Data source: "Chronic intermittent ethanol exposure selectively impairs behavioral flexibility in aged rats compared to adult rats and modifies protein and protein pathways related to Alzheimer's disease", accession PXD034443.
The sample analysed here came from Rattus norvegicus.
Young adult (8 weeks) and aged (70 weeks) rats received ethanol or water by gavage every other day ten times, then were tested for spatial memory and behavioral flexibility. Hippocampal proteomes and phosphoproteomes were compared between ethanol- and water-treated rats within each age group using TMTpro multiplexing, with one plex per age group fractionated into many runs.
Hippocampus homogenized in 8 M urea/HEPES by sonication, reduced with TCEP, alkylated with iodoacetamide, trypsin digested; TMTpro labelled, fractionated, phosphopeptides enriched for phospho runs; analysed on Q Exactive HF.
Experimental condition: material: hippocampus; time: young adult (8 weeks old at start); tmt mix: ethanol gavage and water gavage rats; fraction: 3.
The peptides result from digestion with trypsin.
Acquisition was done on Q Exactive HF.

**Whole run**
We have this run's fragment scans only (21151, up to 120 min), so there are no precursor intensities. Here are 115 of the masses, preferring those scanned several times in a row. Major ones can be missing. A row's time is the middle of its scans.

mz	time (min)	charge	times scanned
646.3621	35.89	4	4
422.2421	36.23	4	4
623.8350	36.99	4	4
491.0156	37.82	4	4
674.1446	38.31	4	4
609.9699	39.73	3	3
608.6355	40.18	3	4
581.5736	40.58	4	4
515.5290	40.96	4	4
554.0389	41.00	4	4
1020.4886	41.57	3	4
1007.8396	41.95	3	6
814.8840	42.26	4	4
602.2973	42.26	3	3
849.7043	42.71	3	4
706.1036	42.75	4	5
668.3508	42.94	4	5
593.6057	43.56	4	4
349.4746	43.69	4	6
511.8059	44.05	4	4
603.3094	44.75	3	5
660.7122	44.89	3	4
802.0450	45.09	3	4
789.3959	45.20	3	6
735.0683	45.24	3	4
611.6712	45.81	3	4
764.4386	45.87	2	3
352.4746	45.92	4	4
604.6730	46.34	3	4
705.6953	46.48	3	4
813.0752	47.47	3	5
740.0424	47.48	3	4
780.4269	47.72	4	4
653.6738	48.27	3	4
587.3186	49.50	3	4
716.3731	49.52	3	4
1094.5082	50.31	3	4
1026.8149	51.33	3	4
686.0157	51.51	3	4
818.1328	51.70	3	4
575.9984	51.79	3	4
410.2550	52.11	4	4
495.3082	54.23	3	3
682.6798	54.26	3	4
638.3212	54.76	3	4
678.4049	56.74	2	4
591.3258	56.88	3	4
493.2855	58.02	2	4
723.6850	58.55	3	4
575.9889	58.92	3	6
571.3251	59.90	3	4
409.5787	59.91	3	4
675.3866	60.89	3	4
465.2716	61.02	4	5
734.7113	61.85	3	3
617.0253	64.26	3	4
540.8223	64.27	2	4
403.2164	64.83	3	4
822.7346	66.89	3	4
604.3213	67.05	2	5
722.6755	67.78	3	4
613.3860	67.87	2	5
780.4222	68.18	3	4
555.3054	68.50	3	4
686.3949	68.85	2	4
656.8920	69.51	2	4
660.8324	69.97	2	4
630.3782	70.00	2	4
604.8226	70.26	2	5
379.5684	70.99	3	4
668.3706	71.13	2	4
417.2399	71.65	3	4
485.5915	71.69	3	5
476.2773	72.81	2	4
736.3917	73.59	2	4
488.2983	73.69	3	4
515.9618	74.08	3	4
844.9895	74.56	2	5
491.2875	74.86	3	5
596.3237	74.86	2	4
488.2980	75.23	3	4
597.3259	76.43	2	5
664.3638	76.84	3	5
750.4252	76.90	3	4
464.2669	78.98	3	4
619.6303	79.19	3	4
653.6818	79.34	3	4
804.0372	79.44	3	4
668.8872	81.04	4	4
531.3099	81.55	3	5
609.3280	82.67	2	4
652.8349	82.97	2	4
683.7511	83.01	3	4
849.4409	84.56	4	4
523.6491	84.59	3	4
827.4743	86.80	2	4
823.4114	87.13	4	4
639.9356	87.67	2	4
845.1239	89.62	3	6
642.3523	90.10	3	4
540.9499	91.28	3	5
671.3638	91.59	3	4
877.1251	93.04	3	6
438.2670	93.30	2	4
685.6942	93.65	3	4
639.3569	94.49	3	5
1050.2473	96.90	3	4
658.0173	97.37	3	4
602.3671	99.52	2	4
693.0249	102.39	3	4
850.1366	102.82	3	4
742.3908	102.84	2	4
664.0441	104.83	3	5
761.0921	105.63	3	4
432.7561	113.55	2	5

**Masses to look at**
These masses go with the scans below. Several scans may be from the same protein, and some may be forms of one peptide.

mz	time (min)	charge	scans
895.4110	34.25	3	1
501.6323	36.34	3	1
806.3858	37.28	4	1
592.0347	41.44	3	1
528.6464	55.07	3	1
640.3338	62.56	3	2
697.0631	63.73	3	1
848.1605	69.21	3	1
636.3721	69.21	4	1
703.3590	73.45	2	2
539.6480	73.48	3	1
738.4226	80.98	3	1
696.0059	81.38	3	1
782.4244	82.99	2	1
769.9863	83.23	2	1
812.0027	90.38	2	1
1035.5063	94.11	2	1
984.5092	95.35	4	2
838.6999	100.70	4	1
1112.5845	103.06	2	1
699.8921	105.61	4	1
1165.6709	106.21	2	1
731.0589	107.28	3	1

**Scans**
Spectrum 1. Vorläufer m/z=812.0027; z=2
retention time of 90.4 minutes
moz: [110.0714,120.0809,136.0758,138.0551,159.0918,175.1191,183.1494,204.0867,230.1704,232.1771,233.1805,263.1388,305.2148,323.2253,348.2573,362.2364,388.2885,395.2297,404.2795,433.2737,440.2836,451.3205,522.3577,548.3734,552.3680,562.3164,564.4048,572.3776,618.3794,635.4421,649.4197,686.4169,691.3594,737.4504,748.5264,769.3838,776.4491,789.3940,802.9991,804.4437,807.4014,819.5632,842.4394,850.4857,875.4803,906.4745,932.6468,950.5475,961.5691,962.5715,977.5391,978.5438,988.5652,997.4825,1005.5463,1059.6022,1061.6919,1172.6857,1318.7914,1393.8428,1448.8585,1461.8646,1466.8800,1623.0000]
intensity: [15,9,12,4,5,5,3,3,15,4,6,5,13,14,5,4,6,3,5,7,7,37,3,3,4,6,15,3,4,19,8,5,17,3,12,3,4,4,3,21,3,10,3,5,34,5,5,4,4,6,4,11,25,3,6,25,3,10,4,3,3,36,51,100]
Leading candidate: [TMTpro]-GAEELALALK[TMTpro]
P(correct): 99%
Assigned peaks: 451.32 (y(1)); 564.40 (y(2)); 635.44 (y(3)); 748.53 (y(4)); 819.56 (y(5)); 932.65 (y(6)); 1061.69 (y(7)); 362.24 (b(1)); 433.27 (b(2)); 562.32 (b(3)); 691.36 (b(4)); 804.44 (b(5)); 875.48 (b(6)); 988.57 (b(7)); 1059.60 (b(8)); 1172.69 (b(9)); 776.45 (a(5)); 803.00 (p-18^2); 1623.00 (p); 305.21 (whole tag)

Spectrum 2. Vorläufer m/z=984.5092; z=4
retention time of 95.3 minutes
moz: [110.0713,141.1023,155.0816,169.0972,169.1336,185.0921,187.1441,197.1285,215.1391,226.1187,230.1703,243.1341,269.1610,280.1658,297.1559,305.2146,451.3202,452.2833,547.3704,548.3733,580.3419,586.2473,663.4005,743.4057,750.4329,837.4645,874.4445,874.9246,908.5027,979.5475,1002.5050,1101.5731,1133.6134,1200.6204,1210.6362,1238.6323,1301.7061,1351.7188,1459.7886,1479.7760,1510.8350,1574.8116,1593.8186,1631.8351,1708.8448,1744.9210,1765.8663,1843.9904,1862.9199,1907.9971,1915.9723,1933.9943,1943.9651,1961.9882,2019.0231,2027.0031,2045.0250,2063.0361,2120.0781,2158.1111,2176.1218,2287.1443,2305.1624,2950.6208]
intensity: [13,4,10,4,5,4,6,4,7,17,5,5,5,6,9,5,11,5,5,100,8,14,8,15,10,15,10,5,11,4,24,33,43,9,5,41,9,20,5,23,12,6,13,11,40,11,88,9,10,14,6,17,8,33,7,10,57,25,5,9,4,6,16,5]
Leading candidate: [TMTpro]-FGAYMQVHIQNDGPVTIELESPAPGAASSDPK[TMTpro]
P(correct): 99%
Assigned peaks: 451.32 (y(1)); 548.37 (y(2)); 663.40 (y(3)); 750.43 (y(4)); 837.46 (y(5)); 908.50 (y(6)); 979.55 (y(7)); 1133.61 (y(9)); 1301.71 (y(11)); 452.28 (b(1)); 580.34 (b(3)); 743.41 (b(4)); 874.44 (b(5)); 1002.51 (b(6)); 1101.57 (b(7)); 1238.63 (b(8)); 1351.72 (b(9)); 1479.78 (b(10)); 1593.82 (b(11)); 1708.84 (b(12)); 1765.87 (b(13)); 1862.92 (b(14)); 1961.99 (b(15)); 2063.04 (b(16)); 2176.12 (b(17)); 2305.16 (b(18)); 874.92 (b(13)-17^2); 1943.97 (b(15)-18); 2045.03 (b(16)-18); 2158.11 (b(17)-18); 2287.14 (b(18)-18); 1200.62 (b(19)-18^2); 1210.64 (a(8)); 1933.99 (a(15)); 141.10 (PA-28 internal); 155.08 (GP internal); 169.10 (PA internal); 169.13 (PV-28 internal); 185.09 (SP internal); 187.14 (TI-28 internal); 197.13 (PV internal); 215.14 (TI internal); 226.12 (APG internal); 243.13 (IE internal); 297.16 (APGA internal); 110.07 (Imm-H); 305.21 (whole tag)

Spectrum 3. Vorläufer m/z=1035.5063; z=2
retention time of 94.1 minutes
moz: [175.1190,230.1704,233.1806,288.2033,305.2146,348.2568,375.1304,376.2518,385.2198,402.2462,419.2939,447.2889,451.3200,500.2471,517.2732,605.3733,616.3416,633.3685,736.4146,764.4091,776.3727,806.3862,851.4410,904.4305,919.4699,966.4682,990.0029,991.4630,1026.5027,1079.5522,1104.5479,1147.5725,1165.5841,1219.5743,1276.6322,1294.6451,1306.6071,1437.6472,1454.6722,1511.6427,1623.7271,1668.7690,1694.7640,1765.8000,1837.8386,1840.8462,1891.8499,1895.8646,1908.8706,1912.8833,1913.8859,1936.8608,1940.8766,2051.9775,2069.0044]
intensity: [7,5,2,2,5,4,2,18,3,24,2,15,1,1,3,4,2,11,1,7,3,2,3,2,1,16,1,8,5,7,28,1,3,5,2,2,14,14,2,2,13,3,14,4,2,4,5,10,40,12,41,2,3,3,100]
Leading candidate: [TMTpro]-AAWMSDISQC[Carbamidomethyl]VDNIR
P(correct): 99%
Assigned peaks: 175.12 (y(1)); 288.20 (y(2)); 402.25 (y(3)); 517.27 (y(4)); 616.34 (y(5)); 776.37 (y(6)); 904.43 (y(7)); 991.46 (y(8)); 1104.55 (y(9)); 1219.57 (y(10)); 1306.61 (y(11)); 1437.65 (y(12)); 1623.73 (y(13)); 1694.76 (y(14)); 376.25 (b(1)); 447.29 (b(2)); 633.37 (b(3)); 764.41 (b(4)); 851.44 (b(5)); 966.47 (b(6)); 1079.55 (b(7)); 1294.65 (b(9)); 1454.67 (b(10)); 1668.77 (b(12)); 385.22 (y(3)-17); 500.25 (y(4)-17); 1276.63 (b(9)-18); 1765.80 (b(13)-17); 348.26 (a(1)); 419.29 (a(2)); 605.37 (a(3)); 736.41 (a(4)); 1026.50 (p-18^2); 375.13 (C[Carbamidomethyl]VD internal); 305.21 (whole tag)

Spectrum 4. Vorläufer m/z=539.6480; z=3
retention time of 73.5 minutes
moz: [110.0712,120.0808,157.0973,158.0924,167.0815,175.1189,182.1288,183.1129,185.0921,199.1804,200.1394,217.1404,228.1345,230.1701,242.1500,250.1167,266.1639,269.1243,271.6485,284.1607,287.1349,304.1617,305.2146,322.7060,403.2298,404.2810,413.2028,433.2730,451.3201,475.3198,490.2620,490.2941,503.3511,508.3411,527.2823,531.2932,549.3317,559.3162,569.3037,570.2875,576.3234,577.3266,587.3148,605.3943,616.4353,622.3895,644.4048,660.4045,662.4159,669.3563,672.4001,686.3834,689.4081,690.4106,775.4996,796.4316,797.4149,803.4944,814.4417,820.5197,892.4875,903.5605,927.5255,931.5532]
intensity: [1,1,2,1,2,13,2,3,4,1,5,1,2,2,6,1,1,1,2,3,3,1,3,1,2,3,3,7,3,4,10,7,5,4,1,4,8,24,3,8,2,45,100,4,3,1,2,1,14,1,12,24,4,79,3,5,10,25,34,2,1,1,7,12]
Leading candidate: [TMTpro]-QGSLIQVPSVER
P(correct): 99%
Assigned peaks: 175.12 (y(1)); 304.16 (y(2)); 403.23 (y(3)); 490.26 (y(4)); 587.31 (y(5)); 686.38 (y(6)); 814.44 (y(7)); 927.53 (y(8)); 433.27 (b(1)); 490.29 (b(2)); 577.33 (b(3)); 690.41 (b(4)); 803.49 (b(5)); 931.55 (b(6)); 158.09 (y(1)-17); 287.13 (y(2)-17); 569.30 (y(5)-18); 570.29 (y(5)-17); 669.36 (y(6)-17); 796.43 (y(7)-18); 797.41 (y(7)-17); 559.32 (b(3)-18); 672.40 (b(4)-18); 549.33 (a(3)); 662.42 (a(4)); 775.50 (a(5)); 903.56 (a(6)); 157.10 (PS-28 internal); 167.08 (PS-18 internal); 185.09 (PS internal); 200.14 (QV-28 internal); 228.13 (QV internal); 242.15 (IQ internal); 284.16 (VPS internal); 413.20 (PSVE internal); 305.21 (whole tag)

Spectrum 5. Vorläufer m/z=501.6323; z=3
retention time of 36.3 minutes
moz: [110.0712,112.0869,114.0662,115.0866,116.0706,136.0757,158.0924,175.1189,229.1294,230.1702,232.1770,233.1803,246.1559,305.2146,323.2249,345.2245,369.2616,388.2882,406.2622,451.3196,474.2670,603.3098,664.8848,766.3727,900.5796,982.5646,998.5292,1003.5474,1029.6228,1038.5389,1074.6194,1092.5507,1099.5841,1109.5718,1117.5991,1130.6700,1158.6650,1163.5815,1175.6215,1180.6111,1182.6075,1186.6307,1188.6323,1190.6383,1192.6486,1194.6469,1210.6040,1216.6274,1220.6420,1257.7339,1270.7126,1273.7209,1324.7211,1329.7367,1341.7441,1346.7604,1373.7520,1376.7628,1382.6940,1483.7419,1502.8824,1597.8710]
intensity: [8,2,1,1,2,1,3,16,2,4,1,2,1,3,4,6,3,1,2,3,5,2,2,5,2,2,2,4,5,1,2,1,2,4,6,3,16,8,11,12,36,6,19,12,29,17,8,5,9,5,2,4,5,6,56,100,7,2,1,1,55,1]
Leading candidate: [TMTpro]-K[TMTpro]YEEVAR
P(correct): 90%
Assigned peaks: 175.12 (y(1)); 246.16 (y(2)); 345.22 (y(3)); 474.27 (y(4)); 603.31 (y(5)); 766.37 (y(6)); 369.26 (b(1)^2); 900.58 (b(2)); 1029.62 (b(3)); 1158.67 (b(4)); 1257.73 (b(5)); 664.88 (b(6)^2); 158.09 (y(1)-17); 229.13 (y(2)-17); 1130.67 (a(4)); 1502.88 (p); 112.09 (Imm-R-17); 136.08 (Imm-Y); 305.21 (whole tag)

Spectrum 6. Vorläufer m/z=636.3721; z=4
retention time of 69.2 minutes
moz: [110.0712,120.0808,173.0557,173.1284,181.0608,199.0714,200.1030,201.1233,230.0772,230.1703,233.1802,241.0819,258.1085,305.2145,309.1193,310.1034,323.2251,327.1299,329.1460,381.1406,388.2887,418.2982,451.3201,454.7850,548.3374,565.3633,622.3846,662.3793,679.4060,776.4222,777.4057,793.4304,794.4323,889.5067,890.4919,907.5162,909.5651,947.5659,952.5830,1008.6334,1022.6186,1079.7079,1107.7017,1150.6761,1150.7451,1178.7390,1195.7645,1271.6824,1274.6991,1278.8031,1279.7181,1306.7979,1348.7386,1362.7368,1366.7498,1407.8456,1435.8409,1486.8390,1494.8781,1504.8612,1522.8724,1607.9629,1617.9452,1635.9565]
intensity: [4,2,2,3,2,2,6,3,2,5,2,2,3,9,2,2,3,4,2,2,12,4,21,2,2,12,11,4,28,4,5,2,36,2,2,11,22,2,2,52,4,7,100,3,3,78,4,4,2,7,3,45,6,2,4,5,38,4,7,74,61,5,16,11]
Leading candidate: [TMTpro]-GK[TMTpro]DVVAQESLLDGGNK[TMTpro]
P(correct): 99%
Assigned peaks: 451.32 (y(1)); 565.36 (y(2)); 622.38 (y(3)); 679.41 (y(4)); 794.43 (y(5)); 907.52 (y(6)); 909.57 (b(3)); 1008.63 (b(4)); 1107.70 (b(5)); 1178.74 (b(6)); 1306.80 (b(7)); 1435.84 (b(8)); 1522.87 (b(9)); 1635.96 (b(10)); 548.34 (y(2)-17); 662.38 (y(4)-17); 776.42 (y(5)-18); 777.41 (y(5)-17); 889.51 (y(6)-18); 890.49 (y(6)-17); 1504.86 (b(9)-18); 1617.95 (b(10)-18); 1079.71 (a(5)); 1150.75 (a(6)); 1278.80 (a(7)); 1407.85 (a(8)); 1494.88 (a(9)); 1607.96 (a(10)); 173.06 (DG internal); 173.13 (SL-28 internal); 200.10 (AQ internal); 201.12 (SL internal); 230.08 (DGG internal); 258.11 (QE internal); 329.15 (AQE internal); 305.21 (whole tag)

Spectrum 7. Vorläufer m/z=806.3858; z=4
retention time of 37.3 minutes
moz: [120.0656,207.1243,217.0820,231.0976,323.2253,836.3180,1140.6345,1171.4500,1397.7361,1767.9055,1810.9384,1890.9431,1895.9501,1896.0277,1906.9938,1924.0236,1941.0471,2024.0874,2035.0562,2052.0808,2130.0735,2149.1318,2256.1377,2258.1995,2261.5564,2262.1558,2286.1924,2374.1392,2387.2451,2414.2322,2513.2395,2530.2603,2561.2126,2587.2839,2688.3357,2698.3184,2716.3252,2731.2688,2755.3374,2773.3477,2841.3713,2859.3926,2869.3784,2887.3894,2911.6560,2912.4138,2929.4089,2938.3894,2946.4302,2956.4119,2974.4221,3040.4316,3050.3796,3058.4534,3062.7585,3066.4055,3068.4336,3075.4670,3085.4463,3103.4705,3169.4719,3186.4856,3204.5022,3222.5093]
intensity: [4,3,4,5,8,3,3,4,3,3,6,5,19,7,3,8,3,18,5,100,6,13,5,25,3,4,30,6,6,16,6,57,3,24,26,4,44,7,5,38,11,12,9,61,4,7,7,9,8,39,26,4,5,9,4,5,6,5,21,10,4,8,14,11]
Leading candidate: [TMTpro]-VRPPQEEQEREQLQPHEN[Deamidated]GEGNSET
P(correct): 75%
Not ruled out: [TMTpro]-VRPPQEEQEREQLQPHENGEGN[Deamidated]SET (15%)
Assigned peaks for the first candidate: 120.07 (y(1)); 1171.45 (y(11)); 1140.63 (b(7)); 1397.74 (b(9)); 1810.94 (b(12)); 1924.02 (b(13)); 2052.08 (b(14)); 2149.13 (b(15)); 2286.19 (b(16)); 2530.26 (b(18)); 2587.28 (b(19)); 2716.33 (b(20)); 2773.35 (b(21)); 2887.39 (b(22)); 2974.42 (b(23)); 3103.47 (b(24)); 231.10 (y(2)-18); 1906.99 (b(13)-17); 2035.06 (b(14)-17); 2513.24 (b(18)-17); 2698.32 (b(20)-18); 2755.34 (b(21)-18); 2869.38 (b(22)-18); 2956.41 (b(23)-18); 3085.45 (b(24)-18); 1896.03 (a(13)); 2024.09 (a(14)); 2258.20 (a(16)); 2688.34 (a(20)); 2859.39 (a(22)); 2946.43 (a(23)); 3075.47 (a(24)); 3222.51 (p); 217.08 (SE internal)

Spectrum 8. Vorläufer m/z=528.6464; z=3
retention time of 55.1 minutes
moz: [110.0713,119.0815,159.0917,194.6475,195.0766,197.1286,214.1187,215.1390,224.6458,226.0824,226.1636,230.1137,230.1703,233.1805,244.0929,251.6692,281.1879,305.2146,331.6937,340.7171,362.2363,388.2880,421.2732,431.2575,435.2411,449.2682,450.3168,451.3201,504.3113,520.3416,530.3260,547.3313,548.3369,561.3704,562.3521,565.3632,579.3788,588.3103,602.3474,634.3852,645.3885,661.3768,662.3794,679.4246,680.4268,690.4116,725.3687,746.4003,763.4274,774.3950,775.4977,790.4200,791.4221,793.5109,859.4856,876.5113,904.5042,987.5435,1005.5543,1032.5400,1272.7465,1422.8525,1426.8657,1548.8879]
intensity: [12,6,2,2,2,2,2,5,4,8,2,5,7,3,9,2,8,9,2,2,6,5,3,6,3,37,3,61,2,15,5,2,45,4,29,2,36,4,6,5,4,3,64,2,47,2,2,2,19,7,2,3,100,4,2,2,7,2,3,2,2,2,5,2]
Leading candidate: [TMTpro]-GSVNELTQK[TMTpro]
P(correct): 99%
Assigned peaks: 451.32 (y(1)); 226.16 (y(1)^2); 579.38 (y(2)); 680.43 (y(3)); 340.72 (y(3)^2); 793.51 (y(4)); 362.24 (b(1)); 449.27 (b(2)); 548.34 (b(3)); 662.38 (b(4)); 791.42 (b(5)); 904.50 (b(6)); 1005.55 (b(7)); 561.37 (y(2)-18); 562.35 (y(2)-17); 775.50 (y(4)-18); 431.26 (b(2)-18); 530.33 (b(3)-18); 774.40 (b(5)-17); 987.54 (b(7)-18); 421.27 (a(2)); 520.34 (a(3)); 634.39 (a(4)); 763.43 (a(5)); 876.51 (a(6)); 197.13 (LT-18 internal); 214.12 (VN internal); 215.14 (LT internal); 226.08 (NE-18 internal); 230.11 (TQ internal); 244.09 (NE internal); 305.21 (whole tag)

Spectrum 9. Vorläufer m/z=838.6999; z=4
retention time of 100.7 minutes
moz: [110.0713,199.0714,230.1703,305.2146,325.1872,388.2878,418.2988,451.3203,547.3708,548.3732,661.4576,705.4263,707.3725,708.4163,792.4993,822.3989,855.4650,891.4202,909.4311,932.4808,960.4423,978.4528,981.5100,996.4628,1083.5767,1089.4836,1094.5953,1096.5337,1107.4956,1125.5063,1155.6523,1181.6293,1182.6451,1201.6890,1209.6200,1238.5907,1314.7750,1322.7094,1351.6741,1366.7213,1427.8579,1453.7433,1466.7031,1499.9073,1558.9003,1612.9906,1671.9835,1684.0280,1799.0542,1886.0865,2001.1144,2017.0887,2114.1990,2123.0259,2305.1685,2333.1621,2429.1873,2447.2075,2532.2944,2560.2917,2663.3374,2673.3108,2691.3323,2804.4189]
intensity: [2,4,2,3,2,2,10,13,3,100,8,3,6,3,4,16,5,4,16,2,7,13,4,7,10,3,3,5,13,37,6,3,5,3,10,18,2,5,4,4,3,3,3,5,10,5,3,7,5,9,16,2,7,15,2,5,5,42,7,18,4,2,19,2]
Leading candidate: [TMTpro]-IC[Carbamidomethyl]EDSSELLDSDALNRPLNIMIPK[TMTpro]
P(correct): 99%
Assigned peaks: 451.32 (y(1)); 548.37 (y(2)); 661.46 (y(3)); 792.50 (y(4)); 1499.91 (y(10)); 1612.99 (y(11)); 1684.03 (y(12)); 1799.05 (y(13)); 1886.09 (y(14)); 2001.11 (y(15)); 2114.20 (y(16)); 418.30 (b(1)); 707.37 (b(3)); 822.40 (b(4)); 909.43 (b(5)); 996.46 (b(6)); 1125.51 (b(7)); 1238.59 (b(8)); 1351.67 (b(9)); 1466.70 (b(10)); 2123.03 (b(16)); 2333.16 (b(18)); 2447.21 (b(19)); 2560.29 (b(20)); 2691.33 (b(21)); 2804.42 (b(22)); 891.42 (b(5)-18); 978.45 (b(6)-18); 1107.50 (b(7)-18); 2429.19 (b(19)-18); 2673.31 (b(21)-18); 2305.17 (a(18)); 2532.29 (a(20)); 2663.34 (a(21)); 325.19 (PLN internal); 305.21 (whole tag)

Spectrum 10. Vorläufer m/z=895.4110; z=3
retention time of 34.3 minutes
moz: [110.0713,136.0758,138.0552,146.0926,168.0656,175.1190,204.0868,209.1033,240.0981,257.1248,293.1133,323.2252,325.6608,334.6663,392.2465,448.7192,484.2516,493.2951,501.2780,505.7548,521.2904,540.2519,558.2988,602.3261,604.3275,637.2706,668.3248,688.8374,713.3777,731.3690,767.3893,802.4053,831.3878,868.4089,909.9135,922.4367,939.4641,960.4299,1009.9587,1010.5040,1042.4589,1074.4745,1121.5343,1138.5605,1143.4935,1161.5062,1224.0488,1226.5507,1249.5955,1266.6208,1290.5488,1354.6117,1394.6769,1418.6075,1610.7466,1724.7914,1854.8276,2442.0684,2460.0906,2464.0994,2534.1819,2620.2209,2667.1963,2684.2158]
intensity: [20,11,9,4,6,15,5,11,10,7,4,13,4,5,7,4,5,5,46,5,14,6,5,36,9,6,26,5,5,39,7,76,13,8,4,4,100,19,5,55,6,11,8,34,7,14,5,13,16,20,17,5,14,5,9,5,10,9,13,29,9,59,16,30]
Leading candidate: [TMTpro]-SEM[Oxidation]YENSEQQQAHAETPTQR
P(correct): 99%
Assigned peaks: 175.12 (y(1)); 501.28 (y(4)); 602.33 (y(5)); 731.37 (y(6)); 802.41 (y(7)); 939.46 (y(8)); 1010.50 (y(9)); 505.75 (y(9)^2); 1138.56 (y(10)); 1266.62 (y(11)); 1394.68 (y(12)); 1610.75 (y(14)); 1724.79 (y(15)); 392.25 (b(1)); 521.29 (b(2)); 668.32 (b(3)); 831.39 (b(4)); 960.43 (b(5)); 1074.47 (b(6)); 1161.51 (b(7)); 1290.55 (b(8)); 1418.61 (b(9)); 484.25 (y(4)-17); 922.44 (y(8)-17); 1121.53 (y(10)-17); 1249.60 (y(11)-17); 688.84 (y(12)-18^2); 604.33 (b(3)-64); 767.39 (b(4)-64); 1143.49 (b(7)-18); 1226.55 (b(8)-64); 1354.61 (b(9)-64); 493.30 (a(2)); 2684.22 (p); 209.10 (AH internal); 257.12 (QQ internal); 293.11 (YE internal); 110.07 (Imm-H); 136.08 (Imm-Y)

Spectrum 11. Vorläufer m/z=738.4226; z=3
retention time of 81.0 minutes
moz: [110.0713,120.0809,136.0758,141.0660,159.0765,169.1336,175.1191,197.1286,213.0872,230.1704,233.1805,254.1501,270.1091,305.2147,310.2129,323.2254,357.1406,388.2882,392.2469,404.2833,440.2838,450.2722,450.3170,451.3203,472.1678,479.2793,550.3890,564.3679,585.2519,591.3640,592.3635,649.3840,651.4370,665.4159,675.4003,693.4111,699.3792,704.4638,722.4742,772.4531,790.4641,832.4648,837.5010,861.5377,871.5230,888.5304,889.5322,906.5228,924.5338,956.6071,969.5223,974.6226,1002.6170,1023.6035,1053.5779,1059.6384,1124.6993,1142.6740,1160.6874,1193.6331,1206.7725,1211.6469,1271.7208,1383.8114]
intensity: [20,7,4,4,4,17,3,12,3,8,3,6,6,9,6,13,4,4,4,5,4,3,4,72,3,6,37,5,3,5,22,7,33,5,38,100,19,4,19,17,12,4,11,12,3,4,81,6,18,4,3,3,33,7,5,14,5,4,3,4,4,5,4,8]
Leading candidate: [TMTpro]-SSLTPVLGTESDATVK[TMTpro]
P(correct): 99%
Assigned peaks: 451.32 (y(1)); 550.39 (y(2)); 651.44 (y(3)); 722.47 (y(4)); 837.50 (y(5)); 924.53 (y(6)); 1053.58 (y(7)); 1211.65 (y(9)); 392.25 (b(1)); 479.28 (b(2)); 592.36 (b(3)); 693.41 (b(4)); 790.46 (b(5)); 889.53 (b(6)); 1002.62 (b(7)); 1059.64 (b(8)); 1160.69 (b(9)); 704.46 (y(4)-18); 906.52 (y(6)-18); 1193.63 (y(9)-18); 675.40 (b(4)-18); 772.45 (b(5)-18); 871.52 (b(6)-18); 1142.67 (b(9)-18); 1271.72 (b(10)-18); 564.37 (a(3)); 665.42 (a(4)); 861.54 (a(6)); 974.62 (a(7)); 141.07 (GT-18 internal); 159.08 (GT internal); 169.13 (PV-28 internal); 197.13 (PV internal); 310.21 (PVL internal); 305.21 (whole tag)

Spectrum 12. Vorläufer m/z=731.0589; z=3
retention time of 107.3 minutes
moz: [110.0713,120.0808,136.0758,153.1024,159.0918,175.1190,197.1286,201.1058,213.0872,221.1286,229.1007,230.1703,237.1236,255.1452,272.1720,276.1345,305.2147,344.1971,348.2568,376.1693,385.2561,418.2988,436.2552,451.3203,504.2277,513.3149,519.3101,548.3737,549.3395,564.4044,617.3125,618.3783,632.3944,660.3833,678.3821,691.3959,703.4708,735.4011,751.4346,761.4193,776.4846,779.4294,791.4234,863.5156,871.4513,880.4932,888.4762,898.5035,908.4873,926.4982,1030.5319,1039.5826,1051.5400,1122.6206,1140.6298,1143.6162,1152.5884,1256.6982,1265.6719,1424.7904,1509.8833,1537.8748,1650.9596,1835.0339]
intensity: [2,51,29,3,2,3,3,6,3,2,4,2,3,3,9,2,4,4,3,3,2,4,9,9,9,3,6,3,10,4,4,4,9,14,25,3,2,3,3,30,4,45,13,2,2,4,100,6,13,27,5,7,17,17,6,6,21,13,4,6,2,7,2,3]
Leading candidate: [TMTpro]-MLETFLTYPMFQIPR
P(correct): 99%
Assigned peaks: 175.12 (y(1)); 272.17 (y(2)); 385.26 (y(3)); 513.31 (y(4)); 660.38 (y(5)); 791.42 (y(6)); 888.48 (y(7)); 1051.54 (y(8)); 1152.59 (y(9)); 1265.67 (y(10)); 436.26 (b(1)); 549.34 (b(2)); 678.38 (b(3)); 779.43 (b(4)); 926.50 (b(5)); 1039.58 (b(6)); 1140.63 (b(7)); 255.15 (y(2)-17); 871.45 (y(7)-17); 761.42 (b(4)-18); 908.49 (b(5)-18); 1122.62 (b(7)-18); 751.43 (a(4)); 898.50 (a(5)); 201.11 (PM-28 internal); 229.10 (PM internal); 276.13 (FQ internal); 376.17 (PMF internal); 504.23 (PMFQ internal); 617.31 (PMFQI internal); 120.08 (Imm-F); 136.08 (Imm-Y); 305.21 (whole tag)

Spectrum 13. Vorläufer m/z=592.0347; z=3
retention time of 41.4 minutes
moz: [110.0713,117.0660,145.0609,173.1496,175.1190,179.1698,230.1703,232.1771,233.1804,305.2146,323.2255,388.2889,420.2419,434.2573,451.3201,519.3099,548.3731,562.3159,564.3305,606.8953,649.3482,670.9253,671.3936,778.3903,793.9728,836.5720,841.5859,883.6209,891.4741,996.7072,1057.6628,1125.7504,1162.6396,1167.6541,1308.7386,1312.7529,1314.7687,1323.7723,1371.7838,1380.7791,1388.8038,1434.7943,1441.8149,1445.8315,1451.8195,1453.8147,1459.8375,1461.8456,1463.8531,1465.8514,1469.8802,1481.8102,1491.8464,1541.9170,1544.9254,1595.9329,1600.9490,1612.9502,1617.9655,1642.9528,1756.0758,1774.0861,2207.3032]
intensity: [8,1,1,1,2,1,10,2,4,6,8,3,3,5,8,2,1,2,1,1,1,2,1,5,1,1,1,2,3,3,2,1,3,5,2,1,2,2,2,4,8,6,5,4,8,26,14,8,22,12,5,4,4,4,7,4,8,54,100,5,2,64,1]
Leading candidate: [TMTpro]-EQSELK[TMTpro]K[TMTpro]
P(correct): 90%
Assigned peaks: 451.32 (y(1)); 883.62 (y(2)); 996.71 (y(3)); 1125.75 (y(4)); 606.90 (y(5)^2); 670.93 (y(6)^2); 434.26 (b(1)); 562.32 (b(2)); 649.35 (b(3)); 778.39 (b(4)); 891.47 (b(5)); 1323.77 (b(6)); 1774.09 (p); 305.21 (whole tag)

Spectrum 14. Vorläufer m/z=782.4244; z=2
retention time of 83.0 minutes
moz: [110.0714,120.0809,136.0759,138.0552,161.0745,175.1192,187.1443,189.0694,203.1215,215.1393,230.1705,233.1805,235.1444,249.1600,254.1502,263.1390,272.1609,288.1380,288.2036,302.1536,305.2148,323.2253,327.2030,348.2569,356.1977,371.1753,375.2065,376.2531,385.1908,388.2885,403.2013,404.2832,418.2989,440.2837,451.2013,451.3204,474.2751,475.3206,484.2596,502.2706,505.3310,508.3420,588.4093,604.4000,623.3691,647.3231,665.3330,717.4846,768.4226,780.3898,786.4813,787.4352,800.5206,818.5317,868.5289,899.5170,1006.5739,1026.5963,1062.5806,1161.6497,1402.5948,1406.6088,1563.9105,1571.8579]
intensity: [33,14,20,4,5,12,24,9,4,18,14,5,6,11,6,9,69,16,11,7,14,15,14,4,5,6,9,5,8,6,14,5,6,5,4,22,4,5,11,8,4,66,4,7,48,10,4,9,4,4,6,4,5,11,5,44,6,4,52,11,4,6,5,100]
Leading candidate: TLGMVYIYDGK[TMTpro]
P(correct): 99%
Assigned peaks: 451.32 (y(1)); 508.34 (y(2)); 623.37 (y(3)); 899.52 (y(5)); 1062.58 (y(6)); 1161.65 (y(7)); 215.14 (b(2)); 272.16 (b(3)); 403.20 (b(4)); 502.27 (b(5)); 665.33 (b(6)); 768.42 (y(4)-18); 254.15 (b(3)-18); 385.19 (b(4)-18); 484.26 (b(5)-18); 647.32 (b(6)-18); 187.14 (a(2)); 375.21 (a(4)); 474.28 (a(5)); 161.07 (GM-28 internal); 189.07 (GM internal); 235.14 (VY-28 internal); 263.14 (VY internal); 288.14 (GMV internal); 302.15 (LGM internal); 451.20 (GMVY internal); 136.08 (Imm-Y); 305.21 (whole tag)

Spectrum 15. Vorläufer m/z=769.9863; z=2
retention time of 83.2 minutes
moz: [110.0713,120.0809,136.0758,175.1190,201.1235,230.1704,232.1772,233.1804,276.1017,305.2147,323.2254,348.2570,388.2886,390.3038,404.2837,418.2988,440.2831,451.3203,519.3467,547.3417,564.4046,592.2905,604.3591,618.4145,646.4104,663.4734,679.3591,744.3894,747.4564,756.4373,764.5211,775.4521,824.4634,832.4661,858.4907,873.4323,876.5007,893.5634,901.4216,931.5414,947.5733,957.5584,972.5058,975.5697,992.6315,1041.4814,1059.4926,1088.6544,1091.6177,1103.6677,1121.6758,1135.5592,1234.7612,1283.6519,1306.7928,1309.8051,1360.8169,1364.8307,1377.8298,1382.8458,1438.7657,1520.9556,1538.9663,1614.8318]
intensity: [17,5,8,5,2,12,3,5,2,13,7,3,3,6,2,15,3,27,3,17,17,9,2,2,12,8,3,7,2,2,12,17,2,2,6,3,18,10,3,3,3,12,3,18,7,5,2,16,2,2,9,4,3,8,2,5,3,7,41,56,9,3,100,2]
Leading candidate: [TMTpro]-LEVETVIK[TMTpro]
P(correct): 99%
Assigned peaks: 451.32 (y(1)); 564.40 (y(2)); 663.47 (y(3)); 764.52 (y(4)); 893.56 (y(5)); 992.63 (y(6)); 1121.68 (y(7)); 418.30 (b(1)); 547.34 (b(2)); 646.41 (b(3)); 775.45 (b(4)); 876.50 (b(5)); 975.57 (b(6)); 1088.65 (b(7)); 1103.67 (y(7)-18); 858.49 (b(5)-18); 957.56 (b(6)-18); 390.30 (a(1)); 519.35 (a(2)); 618.41 (a(3)); 747.46 (a(4)); 947.57 (a(6)); 1538.97 (p); 305.21 (whole tag)

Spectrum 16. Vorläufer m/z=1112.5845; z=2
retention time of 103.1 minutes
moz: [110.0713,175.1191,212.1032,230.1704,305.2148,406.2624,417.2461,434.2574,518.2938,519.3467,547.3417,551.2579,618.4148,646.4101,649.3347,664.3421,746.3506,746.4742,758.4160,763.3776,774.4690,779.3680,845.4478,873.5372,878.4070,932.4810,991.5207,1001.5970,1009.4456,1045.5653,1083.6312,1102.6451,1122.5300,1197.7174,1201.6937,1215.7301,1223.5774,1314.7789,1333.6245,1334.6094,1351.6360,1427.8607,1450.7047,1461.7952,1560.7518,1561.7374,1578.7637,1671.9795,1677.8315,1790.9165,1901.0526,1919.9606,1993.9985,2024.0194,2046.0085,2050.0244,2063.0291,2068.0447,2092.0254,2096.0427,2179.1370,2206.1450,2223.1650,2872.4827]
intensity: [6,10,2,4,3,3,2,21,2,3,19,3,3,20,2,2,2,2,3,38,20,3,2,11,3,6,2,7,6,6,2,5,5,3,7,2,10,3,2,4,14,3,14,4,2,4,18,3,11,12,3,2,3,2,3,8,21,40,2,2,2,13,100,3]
Leading candidate: [TMTpro]-ELVQVQTLMDNMTLER
P(correct): 99%
Assigned peaks: 175.12 (y(1)); 417.25 (y(3)); 518.29 (y(4)); 649.33 (y(5)); 763.38 (y(6)); 878.41 (y(7)); 1009.45 (y(8)); 1122.53 (y(9)); 1223.58 (y(10)); 1351.64 (y(11)); 1450.70 (y(12)); 1578.76 (y(13)); 1677.83 (y(14)); 1790.92 (y(15)); 434.26 (b(1)); 547.34 (b(2)); 646.41 (b(3)); 774.47 (b(4)); 873.54 (b(5)); 1001.60 (b(6)); 1102.65 (b(7)); 1215.73 (b(8)); 1461.80 (b(10)); 746.35 (y(6)-17); 1333.62 (y(11)-18); 1334.61 (y(11)-17); 1560.75 (y(13)-18); 1561.74 (y(13)-17); 1197.72 (b(8)-18); 406.26 (a(1)); 519.35 (a(2)); 618.41 (a(3)); 746.47 (a(4)); 305.21 (whole tag)

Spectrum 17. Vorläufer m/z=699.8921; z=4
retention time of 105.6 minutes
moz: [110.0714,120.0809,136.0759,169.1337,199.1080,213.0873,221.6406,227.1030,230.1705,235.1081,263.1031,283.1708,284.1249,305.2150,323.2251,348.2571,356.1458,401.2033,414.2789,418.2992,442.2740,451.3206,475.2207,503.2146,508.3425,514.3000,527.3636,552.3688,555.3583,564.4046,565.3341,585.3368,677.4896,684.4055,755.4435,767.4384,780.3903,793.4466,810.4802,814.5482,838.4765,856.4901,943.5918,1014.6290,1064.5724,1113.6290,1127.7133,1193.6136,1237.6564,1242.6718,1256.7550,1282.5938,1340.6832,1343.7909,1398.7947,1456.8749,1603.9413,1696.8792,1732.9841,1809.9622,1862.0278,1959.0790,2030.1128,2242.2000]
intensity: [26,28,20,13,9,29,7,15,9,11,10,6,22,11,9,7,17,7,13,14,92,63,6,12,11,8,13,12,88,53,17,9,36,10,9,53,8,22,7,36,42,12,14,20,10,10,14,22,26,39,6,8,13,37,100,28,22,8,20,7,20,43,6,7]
Leading candidate: [TMTpro]-HIPDAPEEFISELAEHLIK[TMTpro]
P(correct): 99%
Assigned peaks: 451.32 (y(1)); 564.40 (y(2)); 677.49 (y(3)); 814.55 (y(4)); 943.59 (y(5)); 1014.63 (y(6)); 1127.71 (y(7)); 1256.76 (y(8)); 1343.79 (y(9)); 1456.87 (y(10)); 1603.94 (y(11)); 1732.98 (y(12)); 1862.03 (y(13)); 1959.08 (y(14)); 2030.11 (y(15)); 2242.20 (y(17)); 442.27 (b(1)); 221.64 (b(1)^2); 555.36 (b(2)); 767.44 (b(4)); 838.48 (b(5)); 1064.57 (b(7)); 1193.61 (b(8)); 1340.68 (b(9)); 414.28 (a(1)); 527.36 (a(2)); 810.48 (a(5)); 199.11 (PE-28 internal); 213.09 (PD internal); 227.10 (PE internal); 284.12 (PDA internal); 356.15 (PEE internal); 401.20 (SELA internal); 503.21 (PEEF internal); 110.07 (Imm-H); 120.08 (Imm-F); 305.22 (whole tag)

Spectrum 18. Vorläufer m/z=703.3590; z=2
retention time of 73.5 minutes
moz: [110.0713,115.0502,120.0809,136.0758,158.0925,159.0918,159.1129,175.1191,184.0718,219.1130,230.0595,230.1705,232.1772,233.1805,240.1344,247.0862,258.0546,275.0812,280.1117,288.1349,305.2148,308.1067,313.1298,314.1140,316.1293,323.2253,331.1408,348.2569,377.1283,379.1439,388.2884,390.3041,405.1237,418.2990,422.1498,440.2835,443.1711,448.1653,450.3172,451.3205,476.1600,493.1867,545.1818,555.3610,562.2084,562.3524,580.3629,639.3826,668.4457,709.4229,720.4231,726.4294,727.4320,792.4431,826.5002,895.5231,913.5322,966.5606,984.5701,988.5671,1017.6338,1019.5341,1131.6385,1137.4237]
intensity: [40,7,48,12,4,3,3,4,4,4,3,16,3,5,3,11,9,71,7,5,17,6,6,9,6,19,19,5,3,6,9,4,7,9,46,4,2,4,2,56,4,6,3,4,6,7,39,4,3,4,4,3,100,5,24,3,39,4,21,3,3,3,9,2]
Leading candidate: NC[Carbamidomethyl]FASVFEK[TMTpro]
P(correct): 99%
Assigned peaks: 451.32 (y(1)); 580.36 (y(2)); 727.43 (y(3)); 826.50 (y(4)); 913.53 (y(5)); 984.57 (y(6)); 1131.64 (y(7)); 275.08 (b(2)); 422.15 (b(3)); 493.19 (b(4)); 562.35 (y(2)-18); 709.42 (y(3)-18); 895.52 (y(5)-18); 966.56 (y(6)-18); 258.05 (b(2)-17); 405.12 (b(3)-17); 476.16 (b(4)-17); 562.21 (b(5)-18); 247.09 (a(2)); 219.11 (FA internal); 280.11 (C[Carbamidomethyl]F-28 internal); 308.11 (C[Carbamidomethyl]F internal); 379.14 (C[Carbamidomethyl]FA internal); 120.08 (Imm-F); 305.21 (whole tag)

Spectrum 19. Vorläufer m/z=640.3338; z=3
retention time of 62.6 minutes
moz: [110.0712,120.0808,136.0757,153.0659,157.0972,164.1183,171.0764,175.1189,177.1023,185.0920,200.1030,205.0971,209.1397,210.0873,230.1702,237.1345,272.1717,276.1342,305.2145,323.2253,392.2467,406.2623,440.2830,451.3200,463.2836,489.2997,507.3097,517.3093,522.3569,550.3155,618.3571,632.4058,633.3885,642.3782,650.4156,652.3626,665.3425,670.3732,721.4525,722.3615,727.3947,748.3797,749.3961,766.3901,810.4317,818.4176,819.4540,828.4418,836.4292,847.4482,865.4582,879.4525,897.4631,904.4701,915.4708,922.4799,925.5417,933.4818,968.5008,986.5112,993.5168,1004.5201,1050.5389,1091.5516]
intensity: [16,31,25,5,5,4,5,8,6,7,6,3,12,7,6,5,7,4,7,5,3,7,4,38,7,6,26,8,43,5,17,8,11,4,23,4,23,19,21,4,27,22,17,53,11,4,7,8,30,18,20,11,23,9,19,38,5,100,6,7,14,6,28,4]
Leading candidate: [TMTpro]-TTYGTSAPSMTSAALR
P(correct): 99%
Assigned peaks: 175.12 (y(1)); 517.31 (y(5)); 618.36 (y(6)); 749.40 (y(7)); 836.43 (y(8)); 933.48 (y(9)); 1004.52 (y(10)); 1091.55 (y(11)); 406.26 (b(1)); 507.31 (b(2)); 670.37 (b(3)); 727.39 (b(4)); 828.44 (b(5)); 915.47 (b(6)); 986.51 (b(7)); 818.42 (y(8)-18); 489.30 (b(2)-18); 652.36 (b(3)-18); 810.43 (b(5)-18); 897.46 (b(6)-18); 968.50 (b(7)-18); 642.38 (a(3)); 157.10 (PS-28 internal); 185.09 (PS internal); 136.08 (Imm-Y); 305.21 (whole tag)

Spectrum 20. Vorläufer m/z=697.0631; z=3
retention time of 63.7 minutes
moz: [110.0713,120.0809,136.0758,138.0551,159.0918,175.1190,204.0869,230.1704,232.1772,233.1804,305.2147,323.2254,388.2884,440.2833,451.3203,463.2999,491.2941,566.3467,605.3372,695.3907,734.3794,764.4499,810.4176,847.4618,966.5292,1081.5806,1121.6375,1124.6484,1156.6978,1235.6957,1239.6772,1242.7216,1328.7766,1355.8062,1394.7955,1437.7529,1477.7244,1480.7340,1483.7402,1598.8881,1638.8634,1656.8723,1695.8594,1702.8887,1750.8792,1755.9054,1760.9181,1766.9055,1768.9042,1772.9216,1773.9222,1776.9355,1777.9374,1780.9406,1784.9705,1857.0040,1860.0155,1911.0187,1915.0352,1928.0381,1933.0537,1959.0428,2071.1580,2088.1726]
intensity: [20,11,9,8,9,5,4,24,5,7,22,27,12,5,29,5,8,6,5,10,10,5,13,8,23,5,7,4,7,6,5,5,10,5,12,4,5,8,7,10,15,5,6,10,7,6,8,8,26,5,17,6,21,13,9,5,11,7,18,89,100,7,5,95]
Leading candidate: [TMTpro]-WNELK[TMTpro]DEDK[TMTpro]
P(correct): 99%
Assigned peaks: 451.32 (y(1)); 566.35 (y(2)); 695.39 (y(3)); 810.42 (y(4)); 1242.72 (y(5)); 1355.81 (y(6)); 1598.89 (y(8)); 491.29 (b(1)); 605.34 (b(2)); 734.38 (b(3)); 847.46 (b(4)); 1394.80 (b(6)); 1638.86 (b(8)); 463.30 (a(1)); 159.09 (Imm-W); 305.21 (whole tag)

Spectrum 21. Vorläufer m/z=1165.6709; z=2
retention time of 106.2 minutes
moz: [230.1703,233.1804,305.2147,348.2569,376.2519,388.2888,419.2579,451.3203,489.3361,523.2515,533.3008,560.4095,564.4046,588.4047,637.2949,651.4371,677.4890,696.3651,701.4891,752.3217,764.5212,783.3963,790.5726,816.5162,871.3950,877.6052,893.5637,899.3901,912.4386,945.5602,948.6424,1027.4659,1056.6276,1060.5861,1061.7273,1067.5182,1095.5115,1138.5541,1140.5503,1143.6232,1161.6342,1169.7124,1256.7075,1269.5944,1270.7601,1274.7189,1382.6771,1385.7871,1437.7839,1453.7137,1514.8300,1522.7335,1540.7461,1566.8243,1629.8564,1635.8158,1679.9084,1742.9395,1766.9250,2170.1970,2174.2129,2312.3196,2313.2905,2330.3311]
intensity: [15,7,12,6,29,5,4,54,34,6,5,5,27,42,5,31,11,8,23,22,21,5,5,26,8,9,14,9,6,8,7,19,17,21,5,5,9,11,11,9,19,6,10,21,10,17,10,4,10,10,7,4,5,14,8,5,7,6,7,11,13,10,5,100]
Leading candidate: [TMTpro]-ALVIDEDTLYELSLK[TMTpro]
P(correct): 99%
Assigned peaks: 451.32 (y(1)); 564.40 (y(2)); 651.44 (y(3)); 764.52 (y(4)); 893.56 (y(5)); 1056.63 (y(6)); 1169.71 (y(7)); 1270.76 (y(8)); 1385.79 (y(9)); 1514.83 (y(10)); 1629.86 (y(11)); 1742.94 (y(12)); 376.25 (b(1)); 489.34 (b(2)); 588.40 (b(3)); 701.49 (b(4)); 816.52 (b(5)); 945.56 (b(6)); 1060.59 (b(7)); 1161.63 (b(8)); 1274.72 (b(9)); 1437.78 (b(10)); 1566.82 (b(11)); 1679.91 (b(12)); 1143.62 (b(8)-18); 1256.71 (b(9)-18); 348.26 (a(1)); 560.41 (a(3)); 2330.33 (p); 305.21 (whole tag)

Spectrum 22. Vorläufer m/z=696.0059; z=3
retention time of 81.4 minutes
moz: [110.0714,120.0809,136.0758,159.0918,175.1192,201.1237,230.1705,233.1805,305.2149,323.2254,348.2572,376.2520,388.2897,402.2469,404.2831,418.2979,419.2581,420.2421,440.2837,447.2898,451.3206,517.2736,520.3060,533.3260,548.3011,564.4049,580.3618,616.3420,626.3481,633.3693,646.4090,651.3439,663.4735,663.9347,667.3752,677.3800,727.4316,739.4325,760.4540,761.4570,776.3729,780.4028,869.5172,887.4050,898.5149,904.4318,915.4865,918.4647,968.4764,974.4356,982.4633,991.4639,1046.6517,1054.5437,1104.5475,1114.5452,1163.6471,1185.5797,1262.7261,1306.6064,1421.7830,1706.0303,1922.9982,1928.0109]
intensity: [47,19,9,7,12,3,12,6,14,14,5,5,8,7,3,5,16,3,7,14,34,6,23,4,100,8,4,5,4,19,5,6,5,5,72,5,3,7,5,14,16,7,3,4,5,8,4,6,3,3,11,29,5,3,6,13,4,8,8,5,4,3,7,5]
Compared with scan 3, the neutral mass is about 16.00 Da heavier. Shared peaks include that scan's y(3), y(4), y(5), y(6), y(7), y(8), y(9) and y(11). Shifted by that mass: scan 3's b(4) to 780.40, b(6) to 982.46.
Leading candidate: [TMTpro]-AAWM[Oxidation]SDISQC[Carbamidomethyl]VDNIR
P(correct): 99%
Assigned peaks: 175.12 (y(1)); 402.25 (y(3)); 517.27 (y(4)); 616.34 (y(5)); 776.37 (y(6)); 904.43 (y(7)); 991.46 (y(8)); 1104.55 (y(9)); 1306.61 (y(11)); 376.25 (b(1)); 447.29 (b(2)); 633.37 (b(3)); 780.40 (b(4)); 982.46 (b(6)); 887.41 (y(7)-17); 974.44 (y(8)-17); 918.46 (b(6)-64); 348.26 (a(1)); 159.09 (Imm-W); 305.21 (whole tag)

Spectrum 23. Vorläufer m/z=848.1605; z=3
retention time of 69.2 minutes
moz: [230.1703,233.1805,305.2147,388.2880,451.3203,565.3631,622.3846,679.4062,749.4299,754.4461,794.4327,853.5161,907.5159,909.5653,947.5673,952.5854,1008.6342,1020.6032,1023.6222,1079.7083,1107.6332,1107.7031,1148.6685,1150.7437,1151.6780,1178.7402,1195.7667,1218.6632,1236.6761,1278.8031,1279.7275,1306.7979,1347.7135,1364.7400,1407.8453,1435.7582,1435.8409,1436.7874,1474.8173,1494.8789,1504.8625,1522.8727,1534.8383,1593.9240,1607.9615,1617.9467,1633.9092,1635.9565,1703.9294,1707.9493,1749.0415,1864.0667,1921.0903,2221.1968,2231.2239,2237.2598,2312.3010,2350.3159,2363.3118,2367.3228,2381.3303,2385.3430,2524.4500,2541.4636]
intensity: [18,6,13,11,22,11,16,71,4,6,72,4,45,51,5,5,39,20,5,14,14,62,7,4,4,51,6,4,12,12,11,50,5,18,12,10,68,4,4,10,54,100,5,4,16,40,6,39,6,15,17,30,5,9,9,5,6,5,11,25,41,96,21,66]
Same neutral mass as scan 6, in a different charge state and at about the same time. Shared peaks include scan 6's b(9), b(10), y(1), y(2), y(3), y(4), y(5) and y(6).
Leading candidate: [TMTpro]-GK[TMTpro]DVVAQESLLDGGNK[TMTpro]
P(correct): 99%
Assigned peaks: 451.32 (y(1)); 565.36 (y(2)); 622.38 (y(3)); 679.41 (y(4)); 794.43 (y(5)); 907.52 (y(6)); 1020.60 (y(7)); 1107.63 (y(8)); 1236.68 (y(9)); 1364.74 (y(10)); 1534.84 (y(12)); 1633.91 (y(13)); 909.57 (b(3)); 1008.63 (b(4)); 1107.70 (b(5)); 1178.74 (b(6)); 1306.80 (b(7)); 1435.84 (b(8)); 1522.87 (b(9)); 1635.96 (b(10)); 1749.04 (b(11)); 1864.07 (b(12)); 1921.09 (b(13)); 1218.66 (y(9)-18); 1347.71 (y(10)-17); 1504.86 (b(9)-18); 1617.95 (b(10)-18); 1079.71 (a(5)); 1150.74 (a(6)); 1278.80 (a(7)); 1407.85 (a(8)); 1494.88 (a(9)); 1607.96 (a(10)); 305.21 (whole tag)

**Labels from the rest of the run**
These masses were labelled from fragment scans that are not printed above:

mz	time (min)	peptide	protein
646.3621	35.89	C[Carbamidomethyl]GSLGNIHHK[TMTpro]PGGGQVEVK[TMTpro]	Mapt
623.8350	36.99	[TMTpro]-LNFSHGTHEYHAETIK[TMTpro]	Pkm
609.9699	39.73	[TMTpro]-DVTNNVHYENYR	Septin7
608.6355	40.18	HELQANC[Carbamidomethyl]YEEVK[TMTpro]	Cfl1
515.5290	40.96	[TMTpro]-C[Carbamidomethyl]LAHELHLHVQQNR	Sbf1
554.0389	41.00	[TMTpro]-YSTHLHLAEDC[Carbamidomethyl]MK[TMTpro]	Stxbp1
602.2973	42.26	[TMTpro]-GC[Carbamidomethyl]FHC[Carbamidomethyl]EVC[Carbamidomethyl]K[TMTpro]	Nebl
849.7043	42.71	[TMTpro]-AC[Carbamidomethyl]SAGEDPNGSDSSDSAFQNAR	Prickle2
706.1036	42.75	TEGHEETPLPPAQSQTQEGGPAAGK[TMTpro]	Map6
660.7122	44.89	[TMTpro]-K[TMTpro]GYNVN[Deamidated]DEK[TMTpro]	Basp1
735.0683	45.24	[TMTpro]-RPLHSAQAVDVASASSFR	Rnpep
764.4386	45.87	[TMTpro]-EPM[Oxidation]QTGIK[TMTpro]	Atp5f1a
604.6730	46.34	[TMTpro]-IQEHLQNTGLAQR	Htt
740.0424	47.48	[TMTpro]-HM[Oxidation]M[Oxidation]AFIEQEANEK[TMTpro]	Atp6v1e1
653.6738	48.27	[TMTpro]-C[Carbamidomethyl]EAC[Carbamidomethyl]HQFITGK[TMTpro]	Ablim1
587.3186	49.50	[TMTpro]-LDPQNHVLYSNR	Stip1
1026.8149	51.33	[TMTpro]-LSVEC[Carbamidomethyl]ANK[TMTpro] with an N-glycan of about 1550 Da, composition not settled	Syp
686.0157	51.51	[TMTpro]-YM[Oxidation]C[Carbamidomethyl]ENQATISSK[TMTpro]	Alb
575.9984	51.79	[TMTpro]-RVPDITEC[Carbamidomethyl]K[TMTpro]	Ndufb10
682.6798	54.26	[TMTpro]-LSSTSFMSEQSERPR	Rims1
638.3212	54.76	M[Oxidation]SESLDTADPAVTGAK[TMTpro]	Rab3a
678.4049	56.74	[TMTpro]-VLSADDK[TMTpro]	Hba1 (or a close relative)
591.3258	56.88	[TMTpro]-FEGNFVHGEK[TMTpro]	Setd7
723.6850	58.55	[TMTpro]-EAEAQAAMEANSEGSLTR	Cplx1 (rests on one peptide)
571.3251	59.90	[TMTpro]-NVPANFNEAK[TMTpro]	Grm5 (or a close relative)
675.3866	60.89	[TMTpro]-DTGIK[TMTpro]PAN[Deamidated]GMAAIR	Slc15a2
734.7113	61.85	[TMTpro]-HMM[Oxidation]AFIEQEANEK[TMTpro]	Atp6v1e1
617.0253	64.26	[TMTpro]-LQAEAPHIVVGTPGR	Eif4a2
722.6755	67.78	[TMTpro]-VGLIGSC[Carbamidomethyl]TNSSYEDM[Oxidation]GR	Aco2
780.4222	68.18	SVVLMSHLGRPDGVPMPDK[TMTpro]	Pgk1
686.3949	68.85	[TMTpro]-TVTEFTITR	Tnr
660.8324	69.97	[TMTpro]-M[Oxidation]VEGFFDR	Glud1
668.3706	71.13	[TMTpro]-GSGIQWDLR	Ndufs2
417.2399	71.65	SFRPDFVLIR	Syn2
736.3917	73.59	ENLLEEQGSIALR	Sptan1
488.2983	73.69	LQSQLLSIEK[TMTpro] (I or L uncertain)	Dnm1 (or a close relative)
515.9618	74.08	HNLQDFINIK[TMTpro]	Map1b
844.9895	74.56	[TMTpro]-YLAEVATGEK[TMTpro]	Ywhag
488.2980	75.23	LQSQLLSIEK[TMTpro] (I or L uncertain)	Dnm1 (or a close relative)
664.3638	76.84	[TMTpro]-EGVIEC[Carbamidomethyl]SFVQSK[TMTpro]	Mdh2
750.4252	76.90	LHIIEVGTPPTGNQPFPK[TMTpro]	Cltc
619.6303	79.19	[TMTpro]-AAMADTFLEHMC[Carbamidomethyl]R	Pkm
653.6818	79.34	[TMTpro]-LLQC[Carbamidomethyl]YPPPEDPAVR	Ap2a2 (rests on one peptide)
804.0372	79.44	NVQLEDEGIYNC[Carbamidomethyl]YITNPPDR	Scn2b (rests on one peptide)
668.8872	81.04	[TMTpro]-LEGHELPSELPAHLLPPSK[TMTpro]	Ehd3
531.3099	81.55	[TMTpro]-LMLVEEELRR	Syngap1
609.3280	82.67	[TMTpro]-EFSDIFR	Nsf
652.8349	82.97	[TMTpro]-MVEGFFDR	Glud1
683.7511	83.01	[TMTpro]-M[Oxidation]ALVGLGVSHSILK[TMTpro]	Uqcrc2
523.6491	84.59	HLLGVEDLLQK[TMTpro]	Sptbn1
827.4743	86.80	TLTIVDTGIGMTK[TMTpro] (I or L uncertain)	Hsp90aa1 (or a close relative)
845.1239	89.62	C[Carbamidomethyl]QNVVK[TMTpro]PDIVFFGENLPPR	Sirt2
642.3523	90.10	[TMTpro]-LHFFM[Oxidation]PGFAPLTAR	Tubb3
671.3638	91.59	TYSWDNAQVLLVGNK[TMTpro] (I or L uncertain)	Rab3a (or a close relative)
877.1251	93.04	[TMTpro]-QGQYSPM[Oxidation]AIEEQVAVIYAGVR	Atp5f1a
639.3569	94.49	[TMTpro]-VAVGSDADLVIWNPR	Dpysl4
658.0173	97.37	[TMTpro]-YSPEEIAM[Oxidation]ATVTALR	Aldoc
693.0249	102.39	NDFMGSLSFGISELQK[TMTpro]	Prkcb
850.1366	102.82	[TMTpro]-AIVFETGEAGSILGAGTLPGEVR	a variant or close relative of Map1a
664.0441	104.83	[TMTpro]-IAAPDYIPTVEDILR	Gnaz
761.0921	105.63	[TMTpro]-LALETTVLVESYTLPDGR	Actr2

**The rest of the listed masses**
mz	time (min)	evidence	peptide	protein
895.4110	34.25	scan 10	[TMTpro]-SEM[Oxidation]YENSEQQQAHAETPTQR	Rtn3
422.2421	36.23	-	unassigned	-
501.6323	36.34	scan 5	[TMTpro]-K[TMTpro]YEEVAR	Tpm3 (or a close relative)
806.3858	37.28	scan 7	[TMTpro]-VRPPQEEQEREQLQPHEN[Deamidated]GEGNSET (site uncertain)	Itgav
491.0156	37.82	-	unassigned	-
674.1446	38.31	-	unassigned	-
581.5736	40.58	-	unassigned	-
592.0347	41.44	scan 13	[TMTpro]-EQSELK[TMTpro]K[TMTpro]	Eea1
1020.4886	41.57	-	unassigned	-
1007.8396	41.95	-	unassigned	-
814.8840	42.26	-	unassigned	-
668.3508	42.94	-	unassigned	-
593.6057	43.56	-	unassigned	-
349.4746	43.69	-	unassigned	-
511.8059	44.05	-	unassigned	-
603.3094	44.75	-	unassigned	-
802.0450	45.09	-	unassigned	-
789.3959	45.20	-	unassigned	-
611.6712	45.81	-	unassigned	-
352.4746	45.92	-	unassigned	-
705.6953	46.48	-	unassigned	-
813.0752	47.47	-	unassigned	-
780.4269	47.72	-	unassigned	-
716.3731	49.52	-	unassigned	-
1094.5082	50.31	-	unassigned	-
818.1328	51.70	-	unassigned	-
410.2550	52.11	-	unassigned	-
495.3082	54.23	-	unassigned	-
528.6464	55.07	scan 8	[TMTpro]-GSVNELTQK[TMTpro]	Eea1
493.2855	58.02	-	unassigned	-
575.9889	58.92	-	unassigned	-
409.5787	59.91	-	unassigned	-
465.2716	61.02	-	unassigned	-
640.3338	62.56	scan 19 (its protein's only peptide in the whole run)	[TMTpro]-TTYGTSAPSMTSAALR	Akr7a2 (rests on one peptide)
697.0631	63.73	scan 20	[TMTpro]-WNELK[TMTpro]DEDK[TMTpro]	Tnpo2
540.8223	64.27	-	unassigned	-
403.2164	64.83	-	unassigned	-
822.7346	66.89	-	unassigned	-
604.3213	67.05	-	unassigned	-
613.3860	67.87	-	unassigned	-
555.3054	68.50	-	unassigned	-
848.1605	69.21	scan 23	[TMTpro]-GK[TMTpro]DVVAQESLLDGGNK[TMTpro]	Agrn
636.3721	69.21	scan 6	[TMTpro]-GK[TMTpro]DVVAQESLLDGGNK[TMTpro]	Agrn
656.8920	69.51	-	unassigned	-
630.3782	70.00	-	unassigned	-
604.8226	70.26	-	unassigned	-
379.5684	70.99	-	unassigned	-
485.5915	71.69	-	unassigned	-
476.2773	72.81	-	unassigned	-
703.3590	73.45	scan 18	NC[Carbamidomethyl]FASVFEK[TMTpro]	Arpc2
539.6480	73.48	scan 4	[TMTpro]-QGSLIQVPSVER	Rasgrf2
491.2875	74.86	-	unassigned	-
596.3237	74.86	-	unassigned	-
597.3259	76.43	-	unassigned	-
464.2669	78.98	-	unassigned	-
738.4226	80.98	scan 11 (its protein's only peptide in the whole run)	[TMTpro]-SSLTPVLGTESDATVK[TMTpro]	Mylk (rests on one peptide)
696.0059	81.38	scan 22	[TMTpro]-AAWM[Oxidation]SDISQC[Carbamidomethyl]VDNIR	Rasgrf2
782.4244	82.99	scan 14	TLGMVYIYDGK[TMTpro]	Itgav
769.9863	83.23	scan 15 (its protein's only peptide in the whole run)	[TMTpro]-LEVETVIK[TMTpro]	Utrn (rests on one peptide)
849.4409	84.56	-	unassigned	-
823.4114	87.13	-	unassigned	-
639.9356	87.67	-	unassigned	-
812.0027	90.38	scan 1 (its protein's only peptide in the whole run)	[TMTpro]-GAEELALALK[TMTpro]	Lrrc45 (rests on one peptide)
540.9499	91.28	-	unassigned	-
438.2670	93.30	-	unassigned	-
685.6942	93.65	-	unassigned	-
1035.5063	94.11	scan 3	[TMTpro]-AAWMSDISQC[Carbamidomethyl]VDNIR	Rasgrf2
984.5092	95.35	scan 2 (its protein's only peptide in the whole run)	[TMTpro]-FGAYMQVHIQNDGPVTIELESPAPGAASSDPK[TMTpro]	Dtd1 (rests on one peptide)
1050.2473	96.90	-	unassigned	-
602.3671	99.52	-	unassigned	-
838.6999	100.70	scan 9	[TMTpro]-IC[Carbamidomethyl]EDSSELLDSDALNRPLNIMIPK[TMTpro]	Tnpo2
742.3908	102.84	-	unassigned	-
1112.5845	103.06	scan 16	[TMTpro]-ELVQVQTLMDNMTLER	Eea1
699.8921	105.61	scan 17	[TMTpro]-HIPDAPEEFISELAEHLIK[TMTpro]	Ufl1
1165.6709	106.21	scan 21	[TMTpro]-ALVIDEDTLYELSLK[TMTpro]	Rasgrf2
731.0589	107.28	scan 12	[TMTpro]-MLETFLTYPMFQIPR	Rasgrf2
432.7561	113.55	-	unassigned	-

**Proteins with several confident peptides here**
- Scans 3, 4, 12, 21 and 22: 4 peptides of Ras-specific guanine nucleotide-releasing factor 2 (Rasgrf2, Q99JE4). These scans cover residues 376-390, 463-474, 577-591 and 1169-1183 of its 1190 residues.
- Scans 7 and 14: 2 peptides of Integrin subunit alpha V (Itgav, F1LZX9). These scans cover residues 279-289 and 1019-1043 of its 1043 residues.
- Scans 8, 13 and 16: 3 peptides of Early endosome antigen 1 (Eea1, A0A8I6AIN6). These scans cover residues 376-391, 442-450 and 1058-1064 of its 1558 residues.
- Scans 9 and 20: 2 peptides of Transportin 2 (Tnpo2, D3ZER6). These scans cover residues 153-176 and 570-578 of its 913 residues.